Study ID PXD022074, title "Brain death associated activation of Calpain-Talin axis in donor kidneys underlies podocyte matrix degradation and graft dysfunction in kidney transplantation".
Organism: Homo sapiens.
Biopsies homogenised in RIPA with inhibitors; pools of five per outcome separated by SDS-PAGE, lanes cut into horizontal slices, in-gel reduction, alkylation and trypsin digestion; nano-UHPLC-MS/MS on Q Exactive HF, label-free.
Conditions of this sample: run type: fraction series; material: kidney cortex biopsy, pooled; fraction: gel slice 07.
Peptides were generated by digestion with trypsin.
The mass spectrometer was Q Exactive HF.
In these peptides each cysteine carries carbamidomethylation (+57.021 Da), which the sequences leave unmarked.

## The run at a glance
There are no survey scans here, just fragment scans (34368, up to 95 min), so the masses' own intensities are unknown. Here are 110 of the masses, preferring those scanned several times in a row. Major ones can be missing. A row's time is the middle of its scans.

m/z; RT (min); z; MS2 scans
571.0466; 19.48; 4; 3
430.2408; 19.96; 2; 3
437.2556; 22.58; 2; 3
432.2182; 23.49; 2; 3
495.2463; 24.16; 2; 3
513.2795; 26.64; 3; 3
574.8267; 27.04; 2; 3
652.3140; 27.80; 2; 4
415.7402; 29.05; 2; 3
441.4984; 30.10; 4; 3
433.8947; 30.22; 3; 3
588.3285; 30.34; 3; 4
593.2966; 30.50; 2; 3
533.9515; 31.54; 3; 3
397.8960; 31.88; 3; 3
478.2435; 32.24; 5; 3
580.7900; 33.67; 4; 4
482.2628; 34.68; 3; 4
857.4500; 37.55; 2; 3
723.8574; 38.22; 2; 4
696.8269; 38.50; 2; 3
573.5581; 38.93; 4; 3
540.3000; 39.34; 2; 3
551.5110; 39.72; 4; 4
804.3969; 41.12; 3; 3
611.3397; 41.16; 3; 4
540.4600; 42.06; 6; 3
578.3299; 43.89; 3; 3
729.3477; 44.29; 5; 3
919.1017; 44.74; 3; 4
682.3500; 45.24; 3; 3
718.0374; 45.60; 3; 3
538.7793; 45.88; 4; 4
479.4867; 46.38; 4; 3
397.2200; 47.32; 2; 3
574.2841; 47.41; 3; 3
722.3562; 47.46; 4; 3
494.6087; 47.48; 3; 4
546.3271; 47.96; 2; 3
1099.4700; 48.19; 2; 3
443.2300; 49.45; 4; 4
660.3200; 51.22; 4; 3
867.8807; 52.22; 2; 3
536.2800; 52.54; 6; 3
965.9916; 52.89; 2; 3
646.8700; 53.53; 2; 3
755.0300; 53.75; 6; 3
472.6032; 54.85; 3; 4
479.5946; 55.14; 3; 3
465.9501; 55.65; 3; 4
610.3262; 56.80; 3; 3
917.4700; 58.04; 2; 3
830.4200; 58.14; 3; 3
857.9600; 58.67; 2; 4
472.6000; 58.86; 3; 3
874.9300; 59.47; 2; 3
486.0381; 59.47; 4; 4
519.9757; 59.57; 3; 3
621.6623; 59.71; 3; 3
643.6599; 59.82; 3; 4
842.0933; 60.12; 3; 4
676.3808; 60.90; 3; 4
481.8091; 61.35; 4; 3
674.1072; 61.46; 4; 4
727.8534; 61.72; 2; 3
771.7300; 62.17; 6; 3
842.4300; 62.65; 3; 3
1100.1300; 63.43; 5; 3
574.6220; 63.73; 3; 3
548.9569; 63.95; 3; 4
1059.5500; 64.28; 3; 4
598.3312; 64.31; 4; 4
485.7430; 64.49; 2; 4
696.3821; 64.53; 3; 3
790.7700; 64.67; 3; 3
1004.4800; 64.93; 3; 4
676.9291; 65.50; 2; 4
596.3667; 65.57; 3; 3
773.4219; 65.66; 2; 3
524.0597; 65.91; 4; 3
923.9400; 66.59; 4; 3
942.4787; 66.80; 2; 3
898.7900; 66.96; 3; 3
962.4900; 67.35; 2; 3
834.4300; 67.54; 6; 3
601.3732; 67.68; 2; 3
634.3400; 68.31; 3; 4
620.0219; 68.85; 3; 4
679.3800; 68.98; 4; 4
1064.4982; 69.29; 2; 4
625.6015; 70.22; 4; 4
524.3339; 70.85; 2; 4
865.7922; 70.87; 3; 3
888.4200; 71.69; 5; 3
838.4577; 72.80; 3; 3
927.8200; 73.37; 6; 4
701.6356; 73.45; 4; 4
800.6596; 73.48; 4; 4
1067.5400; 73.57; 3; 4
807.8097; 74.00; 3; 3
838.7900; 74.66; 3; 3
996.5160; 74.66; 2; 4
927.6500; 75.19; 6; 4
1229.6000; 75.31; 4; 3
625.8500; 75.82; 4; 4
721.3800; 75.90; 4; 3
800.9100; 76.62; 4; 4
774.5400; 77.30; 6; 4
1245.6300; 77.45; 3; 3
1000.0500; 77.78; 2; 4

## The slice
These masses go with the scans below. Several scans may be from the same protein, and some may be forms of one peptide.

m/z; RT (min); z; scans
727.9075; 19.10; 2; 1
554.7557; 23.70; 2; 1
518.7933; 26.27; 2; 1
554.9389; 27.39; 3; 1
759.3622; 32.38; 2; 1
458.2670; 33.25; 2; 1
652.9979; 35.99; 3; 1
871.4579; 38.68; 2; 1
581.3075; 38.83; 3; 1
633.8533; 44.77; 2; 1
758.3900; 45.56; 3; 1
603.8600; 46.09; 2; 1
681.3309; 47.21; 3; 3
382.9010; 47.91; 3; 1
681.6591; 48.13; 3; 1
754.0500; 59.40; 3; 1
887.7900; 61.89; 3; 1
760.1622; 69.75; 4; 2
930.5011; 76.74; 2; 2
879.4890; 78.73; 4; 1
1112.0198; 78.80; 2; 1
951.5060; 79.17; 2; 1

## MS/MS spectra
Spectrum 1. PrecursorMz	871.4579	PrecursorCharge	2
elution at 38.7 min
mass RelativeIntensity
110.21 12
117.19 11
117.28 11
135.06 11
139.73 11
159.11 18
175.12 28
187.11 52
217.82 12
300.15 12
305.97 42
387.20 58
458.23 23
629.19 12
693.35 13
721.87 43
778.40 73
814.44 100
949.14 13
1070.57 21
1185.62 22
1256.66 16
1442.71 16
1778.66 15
Best candidate: SVLGEADQKGSLVAPDR, probability 0.99
From: Alanine--tRNA ligase, cytoplasmic (AARS1, P49588)
Assigned peaks:
| m/z | ion |
|---|---|
| 159.11 | a2+ |
| 175.12 | y1+ |
| 187.11 | b2+ |
| 387.20 | y3+ |
| 458.23 | y4+ |
| 693.35 | y13++ |
| 721.87 | y14++ |
| 778.40 | y15++ |
| 814.44 | y8+ |
| 1185.62 | b12+ |
| 1256.66 | y12+ |
| 1442.71 | y14+ |

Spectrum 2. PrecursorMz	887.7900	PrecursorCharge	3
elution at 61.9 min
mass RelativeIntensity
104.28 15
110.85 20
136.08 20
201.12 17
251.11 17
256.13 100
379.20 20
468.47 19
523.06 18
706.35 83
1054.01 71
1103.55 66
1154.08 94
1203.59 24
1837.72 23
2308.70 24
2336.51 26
Best candidate: unknown

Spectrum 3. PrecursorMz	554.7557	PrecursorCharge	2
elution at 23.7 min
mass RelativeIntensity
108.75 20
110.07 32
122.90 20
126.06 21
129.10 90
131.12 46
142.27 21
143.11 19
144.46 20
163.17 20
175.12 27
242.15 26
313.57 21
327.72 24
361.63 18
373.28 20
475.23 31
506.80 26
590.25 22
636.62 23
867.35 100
Best candidate: LQNYDENGR, probability 0.99
From: Stonin-2 (STON2, Q8WXE9)
Assigned peaks:
| m/z | ion |
|---|---|
| 175.12 | y1+ |
| 242.15 | b2+ |
| 475.23 | y4+ |
| 590.25 | y5+ |
| 867.35 | y7+ |

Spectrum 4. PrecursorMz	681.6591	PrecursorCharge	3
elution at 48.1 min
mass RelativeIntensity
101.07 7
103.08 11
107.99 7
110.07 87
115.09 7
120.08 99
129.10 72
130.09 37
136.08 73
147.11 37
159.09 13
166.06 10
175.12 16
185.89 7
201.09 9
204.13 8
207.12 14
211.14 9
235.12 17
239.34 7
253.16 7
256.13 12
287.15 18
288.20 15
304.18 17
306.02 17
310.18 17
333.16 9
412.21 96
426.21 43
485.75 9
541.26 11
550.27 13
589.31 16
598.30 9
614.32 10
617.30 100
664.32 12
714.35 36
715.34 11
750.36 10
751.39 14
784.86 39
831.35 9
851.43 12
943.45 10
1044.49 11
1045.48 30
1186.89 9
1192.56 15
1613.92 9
Best candidate: FRPSEPHFTLDGN(+0.98)SFYK, probability 0.85
From: Dipeptidyl peptidase 4 (DPP4, P27487)
Assigned peaks:
| m/z | ion |
|---|---|
| 110.07 | imm H |
| 120.08 | imm F |
| 129.10 | y1-H2O+ |
| 130.09 | y1-NH3+ |
| 136.08 | imm Y |
| 147.11 | y1+ |
| 207.12 | internal-PH-CO |
| 235.12 | internal-PH |
| 287.15 | b2-NH3+ |
| 304.18 | b2+ |
| 310.18 | y2+ |
| 426.21 | b7++ |
| 541.26 | b9-H2O++ |
| 550.27 | b9++ |
| 589.31 | a5+ |
| 598.30 | b10-NH3++ |
| 617.30 | b5+ |
| 664.32 | b11++ |
| 714.35 | b6+ |
| 750.36 | b13++ |
| 784.86 | b14-H2O++ |
| 831.35 | y7+ |
| 851.43 | b7+ |
| 1045.48 | y9+ |
| 1192.56 | y10+ |

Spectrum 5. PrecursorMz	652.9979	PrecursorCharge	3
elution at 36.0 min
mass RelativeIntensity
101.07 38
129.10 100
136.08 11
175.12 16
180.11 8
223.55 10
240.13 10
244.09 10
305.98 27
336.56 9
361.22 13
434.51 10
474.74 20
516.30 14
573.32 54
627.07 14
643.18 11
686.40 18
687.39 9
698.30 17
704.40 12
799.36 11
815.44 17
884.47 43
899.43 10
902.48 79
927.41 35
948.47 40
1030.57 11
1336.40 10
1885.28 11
Best candidate: ERPDAETQKSELGPLMR, probability 0.99
From: Ubiquitin carboxyl-terminal hydrolase 4 (USP4, Q13107)
Assigned peaks:
| m/z | ion |
|---|---|
| 101.07 | imm Q |
| 175.12 | y1+ |
| 516.30 | y4+ |
| 573.32 | y5+ |
| 686.40 | y6+ |
| 698.30 | b6+ |
| 799.36 | b7+ |
| 815.44 | y7+ |
| 884.47 | y8-H2O+ |
| 902.48 | y8+ |
| 927.41 | b8+ |
| 1030.57 | y9+ |

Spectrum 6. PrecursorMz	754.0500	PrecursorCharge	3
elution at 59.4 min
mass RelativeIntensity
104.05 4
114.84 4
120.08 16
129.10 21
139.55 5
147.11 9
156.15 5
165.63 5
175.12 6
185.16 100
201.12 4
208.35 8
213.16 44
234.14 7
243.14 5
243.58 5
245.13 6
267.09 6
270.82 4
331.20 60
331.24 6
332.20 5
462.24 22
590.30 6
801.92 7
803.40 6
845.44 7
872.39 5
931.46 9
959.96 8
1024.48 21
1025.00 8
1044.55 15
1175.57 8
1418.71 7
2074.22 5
Best candidate: VLEDNSALDKMLQNVQMPSK, probability 0.99
From: Dipeptidyl peptidase 4 (DPP4, P27487)
Assigned peaks:
| m/z | ion |
|---|---|
| 104.05 | imm M |
| 129.10 | y1-H2O+ |
| 147.11 | y1+ |
| 185.16 | a2+ |
| 213.16 | b2+ |
| 234.14 | y2+ |
| 245.13 | internal-ML |
| 331.20 | y3+ |
| 462.24 | y4+ |
| 590.30 | y5+ |
| 801.92 | y14++ |
| 803.40 | y7+ |
| 845.44 | y15++ |
| 931.46 | y8+ |
| 959.96 | y17++ |
| 1024.48 | y18++ |
| 1044.55 | y9+ |
| 1418.71 | y12+ |

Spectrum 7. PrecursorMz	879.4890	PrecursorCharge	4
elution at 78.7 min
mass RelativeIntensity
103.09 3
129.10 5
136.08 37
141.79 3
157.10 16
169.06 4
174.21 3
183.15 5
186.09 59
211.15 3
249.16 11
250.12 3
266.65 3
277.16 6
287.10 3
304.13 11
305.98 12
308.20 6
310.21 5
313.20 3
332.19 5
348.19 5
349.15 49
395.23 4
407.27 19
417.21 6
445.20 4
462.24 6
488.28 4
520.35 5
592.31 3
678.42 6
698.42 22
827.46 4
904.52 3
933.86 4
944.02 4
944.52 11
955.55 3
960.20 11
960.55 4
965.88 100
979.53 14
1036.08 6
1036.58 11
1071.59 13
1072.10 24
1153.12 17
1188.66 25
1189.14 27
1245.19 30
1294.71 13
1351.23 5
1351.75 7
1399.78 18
Best candidate: ANYLASPPLVIAYAIAGTIRIDFEKEPLGVNAK, probability 0.99
From: Cytoplasmic aconitate hydratase (ACO1, P21399)
Assigned peaks:
| m/z | ion |
|---|---|
| 129.10 | y1-H2O+ |
| 136.08 | imm Y |
| 157.10 | internal-GV |
| 169.06 | b2-NH3+ |
| 183.15 | internal-PL-CO |
| 186.09 | b2+ |
| 211.15 | internal-PL |
| 249.16 | internal-YL-CO |
| 277.16 | internal-YL |
| 308.20 | internal-PPL |
| 310.21 | internal-PLV |
| 332.19 | y3+ |
| 348.19 | internal-YLA |
| 349.15 | b3+ |
| 395.23 | internal-SPPL |
| 407.27 | internal-PPLV |
| 445.20 | b4-NH3+ |
| 462.24 | b4+ |
| 488.28 | y5+ |
| 698.42 | y7+ |
| 827.46 | y8+ |
| 944.02 | y17++ |
| 955.55 | y9+ |
| 965.88 | y27+++ |
| 979.53 | y18++ |
| 1036.08 | y19++ |
| 1036.58 | y19++ isotope |
| 1071.59 | y20++ |
| 1072.10 | y20++ isotope |
| 1153.12 | y21++ |
| 1188.66 | y22++ |
| 1245.19 | y23++ |
| 1294.71 | y24++ |
| 1399.78 | y26++ |

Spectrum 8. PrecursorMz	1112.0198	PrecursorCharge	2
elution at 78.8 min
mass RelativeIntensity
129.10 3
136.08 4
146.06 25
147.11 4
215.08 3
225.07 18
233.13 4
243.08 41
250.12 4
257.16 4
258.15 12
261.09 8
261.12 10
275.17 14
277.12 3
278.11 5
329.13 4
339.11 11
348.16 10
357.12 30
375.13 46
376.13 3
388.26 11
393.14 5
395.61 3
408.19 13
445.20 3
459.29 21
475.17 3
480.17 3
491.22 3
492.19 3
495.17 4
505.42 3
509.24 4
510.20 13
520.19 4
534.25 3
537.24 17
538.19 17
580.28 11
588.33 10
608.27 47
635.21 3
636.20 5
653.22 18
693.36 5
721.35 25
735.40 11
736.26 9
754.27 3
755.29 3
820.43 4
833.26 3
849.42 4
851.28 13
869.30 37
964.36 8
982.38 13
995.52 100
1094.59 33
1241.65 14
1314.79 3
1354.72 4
Best candidate: (+42.01)-MSNYDTDLFVPYFEAIQK, probability 0.90
From: Alanine--tRNA ligase, cytoplasmic (AARS1, P49588)
Assigned peaks:
| m/z | ion |
|---|---|
| 129.10 | y1-H2O+ |
| 136.08 | imm Y |
| 146.06 | a1+ |
| 147.11 | y1+ |
| 233.13 | internal-PY-CO |
| 243.08 | b2-H2O+ |
| 250.12 | internal-NY-CO |
| 257.16 | y2-H2O+ |
| 258.15 | y2-NH3+ |
| 261.09 | b2+ |
| 261.12 | internal-PY |
| 275.17 | y2+ |
| 277.12 | internal-FE |
| 278.11 | internal-NY |
| 348.16 | internal-FEA |
| 357.12 | b3-H2O+ |
| 375.13 | b3+ |
| 388.26 | y3+ |
| 393.14 | internal-NYD |
| 408.19 | internal-PYF |
| 459.29 | y4+ |
| 480.17 | internal-SNYD |
| 495.17 | internal-YDTD |
| 510.20 | a4+ |
| 520.19 | b4-H2O+ |
| 537.24 | internal-PYFE |
| 538.19 | b4+ |
| 588.33 | y5+ |
| 608.27 | internal-PYFEA |
| 635.21 | b5-H2O+ |
| 636.20 | b5-NH3+ |
| 653.22 | b5+ |
| 721.35 | internal-PYFEAI |
| 735.40 | y6+ |
| 736.26 | b6-H2O+ |
| 754.27 | b6+ |
| 851.28 | b7-H2O+ |
| 869.30 | b7+ |
| 964.36 | b8-H2O+ |
| 982.38 | b8+ |
| 995.52 | y8+ |
| 1094.59 | y9+ |
| 1241.65 | y10+ |

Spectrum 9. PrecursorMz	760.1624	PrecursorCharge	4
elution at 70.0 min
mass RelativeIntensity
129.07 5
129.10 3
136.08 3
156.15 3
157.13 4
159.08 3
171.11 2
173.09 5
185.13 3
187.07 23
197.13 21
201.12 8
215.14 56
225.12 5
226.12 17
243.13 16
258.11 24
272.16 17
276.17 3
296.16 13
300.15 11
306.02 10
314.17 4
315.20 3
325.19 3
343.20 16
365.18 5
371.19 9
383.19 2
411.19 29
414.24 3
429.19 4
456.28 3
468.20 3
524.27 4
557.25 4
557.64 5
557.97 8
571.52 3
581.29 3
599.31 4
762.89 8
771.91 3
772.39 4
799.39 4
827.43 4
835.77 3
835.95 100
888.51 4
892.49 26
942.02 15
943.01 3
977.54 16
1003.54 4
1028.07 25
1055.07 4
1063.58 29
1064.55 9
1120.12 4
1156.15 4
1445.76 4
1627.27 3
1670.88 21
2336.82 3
Best candidate: EIADLGEALATAVIPQWQKDELRETLK, probability 0.99
From: Alanine--tRNA ligase, cytoplasmic (AARS1, P49588)
Assigned peaks:
| m/z | ion |
|---|---|
| 129.10 | y1-H2O+ |
| 157.13 | internal-IA-CO |
| 159.08 | internal-AD-CO |
| 171.11 | internal-LG |
| 173.09 | internal-AT |
| 185.13 | internal-IA |
| 187.07 | internal-AD |
| 215.14 | a2+ |
| 225.12 | b2-H2O+ |
| 226.12 | internal-PQ |
| 243.13 | b2+ |
| 258.11 | internal-GEA |
| 272.16 | internal-TAV |
| 296.16 | b3-H2O+ |
| 300.15 | internal-IAD |
| 314.17 | b3+ |
| 343.20 | internal-ATAV |
| 371.19 | internal-LGEA |
| 411.19 | b4-H2O+ |
| 429.19 | b4+ |
| 524.27 | b5-H2O+ |
| 557.64 | y13+++ |
| 557.97 | y13+++ isotope |
| 581.29 | b6-H2O+ |
| 599.31 | b6+ |
| 799.39 | b8+ |
| 827.43 | y13-NH3++ |
| 835.95 | y13++ |
| 888.51 | y7+ |
| 892.49 | y14++ |
| 942.02 | y15++ |
| 977.54 | y16++ |
| 1003.54 | y8+ |
| 1028.07 | y17++ |
| 1055.07 | y18-NH3++ |
| 1063.58 | y18++ |
| 1120.12 | y19++ |
| 1445.76 | y11+ |
| 1670.88 | y13+ |

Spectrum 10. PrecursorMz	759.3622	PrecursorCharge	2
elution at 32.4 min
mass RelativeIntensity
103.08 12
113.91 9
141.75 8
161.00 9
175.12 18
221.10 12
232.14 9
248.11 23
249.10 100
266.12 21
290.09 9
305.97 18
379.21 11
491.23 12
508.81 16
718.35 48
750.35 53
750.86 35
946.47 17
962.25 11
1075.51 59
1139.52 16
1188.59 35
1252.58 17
Best candidate: QHIEM(+15.99)STTGWVGR, probability 0.90
From: Dipeptidyl peptidase 4 (DPP4, P27487)
Assigned peaks:
| m/z | ion |
|---|---|
| 175.12 | y1+ |
| 232.14 | y2+ |
| 248.11 | b2-H2O+ |
| 249.10 | b2-NH3+ |
| 266.12 | b2+ |
| 379.21 | b3+ |
| 491.23 | b4-NH3+ |
| 750.35 | precursor-H2O++ |
| 750.86 | precursor-NH3++ |
| 1075.51 | y10-CH4SO+ |
| 1139.52 | y10+ |
| 1188.59 | y11-CH4SO+ |
| 1252.58 | y11+ |

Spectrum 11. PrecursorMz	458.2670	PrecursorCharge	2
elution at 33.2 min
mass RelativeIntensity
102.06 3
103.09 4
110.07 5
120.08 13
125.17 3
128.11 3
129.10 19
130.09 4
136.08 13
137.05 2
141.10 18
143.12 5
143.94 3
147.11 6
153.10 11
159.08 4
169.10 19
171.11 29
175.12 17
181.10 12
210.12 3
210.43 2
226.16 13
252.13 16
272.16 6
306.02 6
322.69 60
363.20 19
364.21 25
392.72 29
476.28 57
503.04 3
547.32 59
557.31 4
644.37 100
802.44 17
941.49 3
Best candidate: LGTPALTSR, probability 0.99
From: Serine hydroxymethyltransferase, cytosolic (SHMT1, P34896)
Assigned peaks:
| m/z | ion |
|---|---|
| 141.10 | internal-PA-CO |
| 143.12 | a2+ |
| 153.10 | b2-H2O+ |
| 159.08 | internal-GT |
| 169.10 | internal-PA |
| 171.11 | b2+ |
| 175.12 | y1+ |
| 272.16 | b3+ |
| 322.69 | y6++ |
| 363.20 | y3+ |
| 364.21 | y7-H2O++ |
| 392.72 | y8-H2O++ |
| 476.28 | y4+ |
| 547.32 | y5+ |
| 644.37 | y6+ |
| 802.44 | y8+ |

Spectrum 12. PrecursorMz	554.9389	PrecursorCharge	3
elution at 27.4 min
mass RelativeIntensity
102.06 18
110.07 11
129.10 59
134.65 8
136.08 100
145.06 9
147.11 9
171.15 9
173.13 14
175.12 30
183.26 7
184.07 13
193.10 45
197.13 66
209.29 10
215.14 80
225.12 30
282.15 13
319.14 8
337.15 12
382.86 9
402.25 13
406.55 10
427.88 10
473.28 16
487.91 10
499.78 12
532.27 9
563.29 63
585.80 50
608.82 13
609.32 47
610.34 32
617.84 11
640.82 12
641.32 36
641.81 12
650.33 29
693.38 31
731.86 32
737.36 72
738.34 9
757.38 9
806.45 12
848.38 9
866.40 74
Best candidate: GSGYQGDKIM(+15.99)HAINR, probability 0.99
From: Dipeptidyl peptidase 4 (DPP4, P27487)
Assigned peaks:
| m/z | ion |
|---|---|
| 110.07 | imm H |
| 136.08 | imm Y |
| 145.06 | b2+ |
| 175.12 | y1+ |
| 184.07 | b3-H2O+ |
| 402.25 | y3+ |
| 473.28 | y4+ |
| 487.91 | y12+++ |
| 499.78 | y8++ |
| 585.80 | y10++ |
| 610.34 | y5+ |
| 640.82 | y11-H2O++ |
| 641.32 | y11-NH3++ |
| 693.38 | y6-CH4SO+ |
| 757.38 | y6+ |

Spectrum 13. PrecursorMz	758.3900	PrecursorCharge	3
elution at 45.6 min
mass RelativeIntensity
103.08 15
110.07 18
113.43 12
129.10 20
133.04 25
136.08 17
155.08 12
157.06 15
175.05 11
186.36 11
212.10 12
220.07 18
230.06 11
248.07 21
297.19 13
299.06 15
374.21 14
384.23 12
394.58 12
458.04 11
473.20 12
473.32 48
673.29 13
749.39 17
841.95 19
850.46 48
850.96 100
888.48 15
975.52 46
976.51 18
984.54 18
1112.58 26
Best candidate: CSGPGLPLYTLHSSVNDKGLR isolated at M+2, probability 0.90
From: Dipeptidyl peptidase 4 (DPP4, P27487)
Assigned peaks:
| m/z | ion |
|---|---|
| 110.07 | imm H |
| 133.04 | a1+ |
| 136.08 | imm Y |
| 155.08 | internal-GP |
| 212.10 | internal-GPG |
| 220.07 | a2+ |
| 230.06 | b2-H2O+ |
| 248.07 | b2+ |
| 374.21 | internal-PLY |
| 473.32 | y4+ |
| 841.95 | y15-NH3++ |
| 850.46 | y15++ |
| 850.96 | y15++ isotope |
| 888.48 | y8+ |
| 975.52 | y9+ |
| 1112.58 | y10+ |

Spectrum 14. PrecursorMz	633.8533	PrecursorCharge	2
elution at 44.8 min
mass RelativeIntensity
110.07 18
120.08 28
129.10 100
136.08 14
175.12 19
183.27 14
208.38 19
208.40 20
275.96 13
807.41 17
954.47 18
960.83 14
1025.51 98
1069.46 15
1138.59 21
Best candidate: KLAFSNFGNLR, probability 0.99
From: Liprin-beta-1 (PPFIBP1, Q86W92)
Assigned peaks:
| m/z | ion |
|---|---|
| 120.08 | imm F |
| 175.12 | y1+ |
| 807.41 | y7+ |
| 954.47 | y8+ |
| 1025.51 | y9+ |
| 1138.59 | y10+ |

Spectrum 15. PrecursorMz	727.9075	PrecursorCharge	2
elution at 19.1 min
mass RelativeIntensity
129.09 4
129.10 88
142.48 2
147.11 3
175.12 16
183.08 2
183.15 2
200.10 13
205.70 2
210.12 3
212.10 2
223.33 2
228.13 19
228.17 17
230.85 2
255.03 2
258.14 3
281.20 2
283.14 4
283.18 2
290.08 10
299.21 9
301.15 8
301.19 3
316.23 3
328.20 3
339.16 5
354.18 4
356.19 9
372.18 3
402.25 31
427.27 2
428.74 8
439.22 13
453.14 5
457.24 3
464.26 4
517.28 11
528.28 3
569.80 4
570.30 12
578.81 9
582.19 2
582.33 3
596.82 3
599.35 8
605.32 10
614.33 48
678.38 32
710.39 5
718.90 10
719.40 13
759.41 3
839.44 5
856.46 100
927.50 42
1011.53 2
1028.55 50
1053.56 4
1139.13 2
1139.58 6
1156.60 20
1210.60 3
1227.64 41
Best candidate: VKAQTAPNKDVQR, probability 0.99
From: Alanine--tRNA ligase, cytoplasmic (AARS1, P49588)
Assigned peaks:
| m/z | ion |
|---|---|
| 175.12 | y1+ |
| 200.10 | internal-AQ |
| 212.10 | internal-PN |
| 228.13 | internal-VQ |
| 228.17 | b2+ |
| 281.20 | b3-H2O+ |
| 283.14 | internal-APN |
| 299.21 | b3+ |
| 301.15 | internal-AQT |
| 328.20 | internal-KAQ |
| 402.25 | y3+ |
| 427.27 | b4+ |
| 428.74 | y7++ |
| 457.24 | internal-NKDV |
| 464.26 | y8++ |
| 517.28 | y4+ |
| 569.80 | y10-H2O++ |
| 570.30 | y10-NH3++ |
| 578.81 | y10++ |
| 599.35 | b6+ |
| 605.32 | y11-H2O++ |
| 614.33 | y11++ |
| 678.38 | y12++ |
| 718.90 | precursor-H2O++ |
| 719.40 | precursor-NH3++ |
| 759.41 | y6+ |
| 839.44 | y7-NH3+ |
| 856.46 | y7+ |
| 927.50 | y8+ |
| 1011.53 | y9-NH3+ |
| 1028.55 | y9+ |
| 1053.56 | b10+ |
| 1139.58 | y10-NH3+ |
| 1156.60 | y10+ |
| 1227.64 | y11+ |

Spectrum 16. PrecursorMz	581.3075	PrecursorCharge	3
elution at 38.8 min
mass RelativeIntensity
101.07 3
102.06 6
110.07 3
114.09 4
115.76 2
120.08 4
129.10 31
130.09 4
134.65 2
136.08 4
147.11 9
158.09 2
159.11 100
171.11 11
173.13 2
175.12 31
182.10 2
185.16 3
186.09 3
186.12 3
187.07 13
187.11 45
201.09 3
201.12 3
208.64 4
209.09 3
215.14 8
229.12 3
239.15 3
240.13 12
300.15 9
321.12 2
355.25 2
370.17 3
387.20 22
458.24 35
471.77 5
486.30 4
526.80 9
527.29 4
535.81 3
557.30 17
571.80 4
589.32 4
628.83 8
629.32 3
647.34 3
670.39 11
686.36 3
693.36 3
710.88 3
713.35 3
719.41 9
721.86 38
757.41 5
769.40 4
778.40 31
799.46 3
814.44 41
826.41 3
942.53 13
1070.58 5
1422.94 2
The same neutral mass as scan 1, in a different charge state and at about the same time. Shared peaks include scan 1's b2+, y1+, y3+, y4+, y8+, y13++, y14++ and y15++.
Best candidate: SVLGEADQKGSLVAPDR, probability 0.99
From: Alanine--tRNA ligase, cytoplasmic (AARS1, P49588)
Assigned peaks:
| m/z | ion |
|---|---|
| 101.07 | imm Q |
| 102.06 | imm E |
| 158.09 | y1-NH3+ |
| 159.11 | a2+ |
| 171.11 | internal-LG |
| 173.13 | internal-SL-CO |
| 175.12 | y1+ |
| 186.12 | internal-KG |
| 187.07 | internal-GE |
| 187.11 | b2+ |
| 201.09 | internal-EA |
| 201.12 | internal-SL |
| 300.15 | internal-LGE |
| 370.17 | y3-NH3+ |
| 387.20 | y3+ |
| 458.24 | y4+ |
| 471.77 | y9++ |
| 526.80 | y10-H2O++ |
| 527.29 | y10-NH3++ |
| 535.81 | y10++ |
| 557.30 | b6+ |
| 628.83 | y12++ |
| 670.39 | y6+ |
| 693.36 | y13++ |
| 713.35 | y14-NH3++ |
| 721.86 | y14++ |
| 757.41 | y7+ |
| 769.40 | y15-H2O++ |
| 778.40 | y15++ |
| 814.44 | y8+ |
| 942.53 | y9+ |
| 1070.58 | y10+ |

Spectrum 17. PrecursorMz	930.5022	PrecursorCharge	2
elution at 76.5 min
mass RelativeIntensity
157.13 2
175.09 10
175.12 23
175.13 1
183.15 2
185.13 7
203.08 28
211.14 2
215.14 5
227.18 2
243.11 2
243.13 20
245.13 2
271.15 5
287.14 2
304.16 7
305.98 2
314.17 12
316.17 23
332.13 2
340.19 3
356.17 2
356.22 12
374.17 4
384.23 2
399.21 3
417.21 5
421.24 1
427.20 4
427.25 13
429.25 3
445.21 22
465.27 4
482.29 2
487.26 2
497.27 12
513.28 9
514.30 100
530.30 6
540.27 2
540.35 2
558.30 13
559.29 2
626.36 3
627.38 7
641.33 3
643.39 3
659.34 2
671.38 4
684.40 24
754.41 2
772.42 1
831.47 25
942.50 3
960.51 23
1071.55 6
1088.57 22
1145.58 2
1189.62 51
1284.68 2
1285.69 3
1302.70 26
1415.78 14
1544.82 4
Best candidate: MALELLTQEFGIPIER, probability 0.99
From: Alanine--tRNA ligase, cytoplasmic (AARS1, P49588)
Assigned peaks:
| m/z | ion |
|---|---|
| 157.13 | internal-AL-CO |
| 175.09 | a2+ |
| 175.12 | y1+ |
| 183.15 | internal-IP-CO |
| 185.13 | internal-AL |
| 203.08 | b2+ |
| 211.14 | internal-IP |
| 215.14 | internal-LT |
| 227.18 | internal-LL |
| 243.13 | internal-LE |
| 287.14 | y2-NH3+ |
| 304.16 | y2+ |
| 314.17 | internal-ALE |
| 316.17 | b3+ |
| 340.19 | internal-PIE |
| 356.22 | internal-LEL |
| 427.20 | b4-H2O+ |
| 427.25 | internal-ALEL |
| 445.21 | b4+ |
| 497.27 | y4-NH3+ |
| 514.30 | y4+ |
| 530.30 | a5+ |
| 558.30 | b5+ |
| 627.38 | y5+ |
| 643.39 | a6+ |
| 671.38 | b6+ |
| 684.40 | y6+ |
| 754.41 | b7-H2O+ |
| 772.42 | b7+ |
| 831.47 | y7+ |
| 942.50 | y8-H2O+ |
| 960.51 | y8+ |
| 1071.55 | y9-NH3+ |
| 1088.57 | y9+ |
| 1189.62 | y10+ |
| 1285.69 | y11-NH3+ |
| 1302.70 | y11+ |
| 1415.78 | y12+ |
| 1544.82 | y13+ |

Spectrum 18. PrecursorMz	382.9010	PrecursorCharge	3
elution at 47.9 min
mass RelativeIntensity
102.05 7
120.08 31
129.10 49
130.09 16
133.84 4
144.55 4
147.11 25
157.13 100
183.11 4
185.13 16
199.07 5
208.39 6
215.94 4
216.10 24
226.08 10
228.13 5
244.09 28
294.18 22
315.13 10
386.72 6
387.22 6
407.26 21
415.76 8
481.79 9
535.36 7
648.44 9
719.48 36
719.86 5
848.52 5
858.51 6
Best candidate: ALNEALKLFK, probability 0.99
From: Alanine--tRNA ligase, cytoplasmic (AARS1, P49588)
Assigned peaks:
| m/z | ion |
|---|---|
| 102.05 | imm E |
| 120.08 | imm F |
| 129.10 | y1-H2O+ |
| 130.09 | y1-NH3+ |
| 147.11 | y1+ |
| 157.13 | a2+ |
| 185.13 | b2+ |
| 216.10 | internal-NE-CO |
| 226.08 | internal-NE-H2O |
| 228.13 | internal-LN |
| 244.09 | internal-NE |
| 294.18 | y2+ |
| 315.13 | internal-NEA |
| 407.26 | y3+ |
| 415.76 | y7-H2O++ |
| 481.79 | y8++ |
| 535.36 | y4+ |
| 648.44 | y5+ |
| 719.48 | y6+ |
| 848.52 | y7+ |

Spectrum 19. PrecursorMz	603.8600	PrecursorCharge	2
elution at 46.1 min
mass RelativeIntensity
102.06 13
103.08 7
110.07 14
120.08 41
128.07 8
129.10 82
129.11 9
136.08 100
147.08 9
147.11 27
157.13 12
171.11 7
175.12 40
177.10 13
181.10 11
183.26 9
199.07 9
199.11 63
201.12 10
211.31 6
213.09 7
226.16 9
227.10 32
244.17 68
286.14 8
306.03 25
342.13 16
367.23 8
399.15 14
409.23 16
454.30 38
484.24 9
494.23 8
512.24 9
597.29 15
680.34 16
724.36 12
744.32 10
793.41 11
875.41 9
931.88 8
Best candidate: (+26.02)-EADGILKPLPK, probability 0.85
From: Alanine--tRNA ligase, cytoplasmic (AARS1, P49588)
Assigned peaks:
| m/z | ion |
|---|---|
| 102.06 | imm E |
| 128.07 | a1+ |
| 129.10 | y1-H2O+ |
| 147.11 | y1+ |
| 199.11 | a2+ |
| 226.16 | y2-H2O+ |
| 227.10 | b2+ |
| 244.17 | y2+ |
| 286.14 | internal-DGI |
| 342.13 | b3+ |
| 399.15 | b4+ |
| 454.30 | y4+ |
| 484.24 | a5+ |
| 494.23 | b5-H2O+ |
| 512.24 | b5+ |

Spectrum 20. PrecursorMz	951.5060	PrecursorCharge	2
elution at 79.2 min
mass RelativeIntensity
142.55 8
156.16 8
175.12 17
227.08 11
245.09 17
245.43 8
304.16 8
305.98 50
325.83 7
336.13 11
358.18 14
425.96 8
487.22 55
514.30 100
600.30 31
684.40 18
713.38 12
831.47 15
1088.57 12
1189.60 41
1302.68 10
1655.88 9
Against scan 17, the neutral mass is about 42.01 Da heavier. The peaks in common include that scan's y1+, y2+, y4+, y6+, y7+, y9+, y10+ and y11+. Moved by the same mass: that scan's b2+ to 245.09, b3+ to 358.18, b4+ to 487.22, b5+ to 600.30, b6+ to 713.38.
Best candidate: (+42.01)-MALELLTQEFGIPIER, probability 0.85
From: Alanine--tRNA ligase, cytoplasmic (AARS1, P49588)
Assigned peaks:
| m/z | ion |
|---|---|
| 175.12 | y1+ |
| 227.08 | b2-H2O+ |
| 245.09 | b2+ |
| 304.16 | y2+ |
| 358.18 | b3+ |
| 487.22 | b4+ |
| 514.30 | y4+ |
| 600.30 | b5+ |
| 684.40 | y6+ |
| 713.38 | b6+ |
| 831.47 | y7+ |
| 1088.57 | y9+ |
| 1189.60 | y10+ |
| 1302.68 | y11+ |

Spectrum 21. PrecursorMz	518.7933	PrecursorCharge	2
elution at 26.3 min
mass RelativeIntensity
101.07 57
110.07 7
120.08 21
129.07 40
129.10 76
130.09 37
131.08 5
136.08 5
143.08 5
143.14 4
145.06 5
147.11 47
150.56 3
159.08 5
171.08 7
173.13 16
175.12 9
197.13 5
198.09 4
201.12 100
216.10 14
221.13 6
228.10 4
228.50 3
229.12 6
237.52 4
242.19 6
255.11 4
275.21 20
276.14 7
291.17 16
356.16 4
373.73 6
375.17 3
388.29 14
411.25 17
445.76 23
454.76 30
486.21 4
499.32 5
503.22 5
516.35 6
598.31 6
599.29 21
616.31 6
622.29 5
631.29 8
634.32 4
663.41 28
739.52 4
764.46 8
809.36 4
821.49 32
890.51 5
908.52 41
Best candidate: GASGTFQLKK, probability 0.99
From: Heterochromatin protein 1-binding protein 3 (HP1BP3, Q5SSJ5)
Assigned peaks:
| m/z | ion |
|---|---|
| 101.07 | a2+ |
| 120.08 | imm F |
| 129.07 | b2+ |
| 129.10 | y1-H2O+ |
| 130.09 | y1-NH3+ |
| 131.08 | internal-AS-CO |
| 145.06 | internal-SG |
| 147.11 | y1+ |
| 159.08 | internal-AS |
| 198.09 | b3-H2O+ |
| 216.10 | b3+ |
| 242.19 | internal-LK |
| 255.11 | b4-H2O+ |
| 275.21 | y2+ |
| 276.14 | internal-FQ |
| 356.16 | b5-H2O+ |
| 373.73 | y6-H2O++ |
| 388.29 | y3+ |
| 411.25 | y7++ |
| 445.76 | y8-H2O++ |
| 454.76 | y8++ |
| 499.32 | y4-NH3+ |
| 503.22 | b6-H2O+ |
| 516.35 | y4+ |
| 631.29 | b7-H2O+ |
| 663.41 | y5+ |
| 764.46 | y6+ |
| 821.49 | y7+ |
| 890.51 | y8-H2O+ |
| 908.52 | y8+ |

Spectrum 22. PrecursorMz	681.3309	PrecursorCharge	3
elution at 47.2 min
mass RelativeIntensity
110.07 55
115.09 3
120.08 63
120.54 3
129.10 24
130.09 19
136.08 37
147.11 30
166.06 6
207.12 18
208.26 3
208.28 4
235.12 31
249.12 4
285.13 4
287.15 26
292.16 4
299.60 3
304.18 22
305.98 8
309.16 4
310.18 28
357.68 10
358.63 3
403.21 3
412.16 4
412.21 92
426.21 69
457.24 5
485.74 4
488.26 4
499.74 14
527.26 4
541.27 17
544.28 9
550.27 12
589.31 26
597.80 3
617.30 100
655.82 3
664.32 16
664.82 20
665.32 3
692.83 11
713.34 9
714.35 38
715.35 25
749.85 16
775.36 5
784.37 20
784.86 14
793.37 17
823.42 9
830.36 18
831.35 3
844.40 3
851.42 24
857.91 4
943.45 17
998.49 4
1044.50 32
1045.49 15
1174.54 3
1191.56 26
Compared with scan 4, the neutral mass is about 0.98 Da lighter. The peaks in common include that scan's b5+, b6+, b7+, b7++, b9++, b11++, y1+ and y2+. Moved by the same mass, divided by the ion's charge: that scan's b13++ to 749.85, y7+ to 830.36, y9+ to 1044.50, y10+ to 1191.56.
Best candidate: FRPSEPHFTLDGNSFYK, probability 0.99
From: Dipeptidyl peptidase 4 (DPP4, P27487)
Assigned peaks:
| m/z | ion |
|---|---|
| 110.07 | imm H |
| 120.08 | imm F |
| 129.10 | y1-H2O+ |
| 130.09 | y1-NH3+ |
| 136.08 | imm Y |
| 147.11 | y1+ |
| 207.12 | internal-PH-CO |
| 235.12 | internal-PH |
| 249.12 | internal-FT |
| 285.13 | internal-HF |
| 287.15 | b2-NH3+ |
| 292.16 | y2-H2O+ |
| 304.18 | b2+ |
| 309.16 | b5++ |
| 310.18 | y2+ |
| 357.68 | b6++ |
| 426.21 | b7++ |
| 457.24 | y3+ |
| 488.26 | b4+ |
| 499.74 | b8++ |
| 541.27 | b9-H2O++ |
| 544.28 | y4+ |
| 550.27 | b9++ |
| 589.31 | a5+ |
| 597.80 | b10-H2O++ |
| 617.30 | b5+ |
| 655.82 | b11-NH3++ |
| 664.32 | b11++ |
| 664.82 | y11++ |
| 692.83 | b12++ |
| 713.34 | y12++ |
| 714.35 | b6+ |
| 715.35 | y6+ |
| 749.85 | b13++ |
| 784.37 | b14-H2O++ |
| 784.86 | b14-NH3++ |
| 793.37 | b14++ |
| 823.42 | a7+ |
| 830.36 | y7+ |
| 851.42 | b7+ |
| 857.91 | b15-H2O++ |
| 943.45 | y8+ |
| 998.49 | b8+ |
| 1044.50 | y9+ |
| 1174.54 | y10-NH3+ |
| 1191.56 | y10+ |

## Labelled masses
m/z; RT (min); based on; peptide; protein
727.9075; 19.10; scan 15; VKAQTAPNKDVQR; AARS1
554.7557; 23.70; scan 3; LQNYDENGR; STON2
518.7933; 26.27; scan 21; GASGTFQLKK; HP1BP3
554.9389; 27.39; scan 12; GSGYQGDKIM(+15.99)HAINR; DPP4
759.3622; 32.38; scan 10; QHIEM(+15.99)STTGWVGR; DPP4
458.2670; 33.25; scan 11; LGTPALTSR; SHMT1
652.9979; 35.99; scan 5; ERPDAETQKSELGPLMR; USP4
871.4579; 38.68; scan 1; SVLGEADQKGSLVAPDR; AARS1
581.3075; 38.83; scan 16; SVLGEADQKGSLVAPDR; AARS1
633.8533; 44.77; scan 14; KLAFSNFGNLR; PPFIBP1
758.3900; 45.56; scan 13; CSGPGLPLYTLHSSVNDKGLR isolated at M+2; DPP4
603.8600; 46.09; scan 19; (+26.02)-EADGILKPLPK; AARS1
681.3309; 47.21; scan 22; FRPSEPHFTLDGNSFYK; DPP4
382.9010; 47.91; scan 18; ALNEALKLFK; AARS1
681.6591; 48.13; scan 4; FRPSEPHFTLDGN(+0.98)SFYK; DPP4
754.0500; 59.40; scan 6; VLEDNSALDKMLQNVQMPSK; DPP4
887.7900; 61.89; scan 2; unknown; -
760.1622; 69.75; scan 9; EIADLGEALATAVIPQWQKDELRETLK; AARS1
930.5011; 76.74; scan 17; MALELLTQEFGIPIER; AARS1
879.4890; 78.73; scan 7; ANYLASPPLVIAYAIAGTIRIDFEKEPLGVNAK; ACO1
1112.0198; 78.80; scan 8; (+42.01)-MSNYDTDLFVPYFEAIQK; AARS1
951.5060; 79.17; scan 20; (+42.01)-MALELLTQEFGIPIER; AARS1

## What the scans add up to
- Scans 1, 8, 9, 15, 16, 17, 18, 19 and 20: 7 peptides of Alanine--tRNA ligase, cytoplasmic (AARS1, P49588). These scans cover residues 117-132, 225-235, 255-272, 617-633, 781-820 and 870-879 of its 968 residues.
- Scans 4, 6, 10, 12, 13 and 22: 5 peptides of Dipeptidyl peptidase 4 (DPP4, P27487). These scans cover residues 344-373, 472-512 and 582-596 of its 766 residues.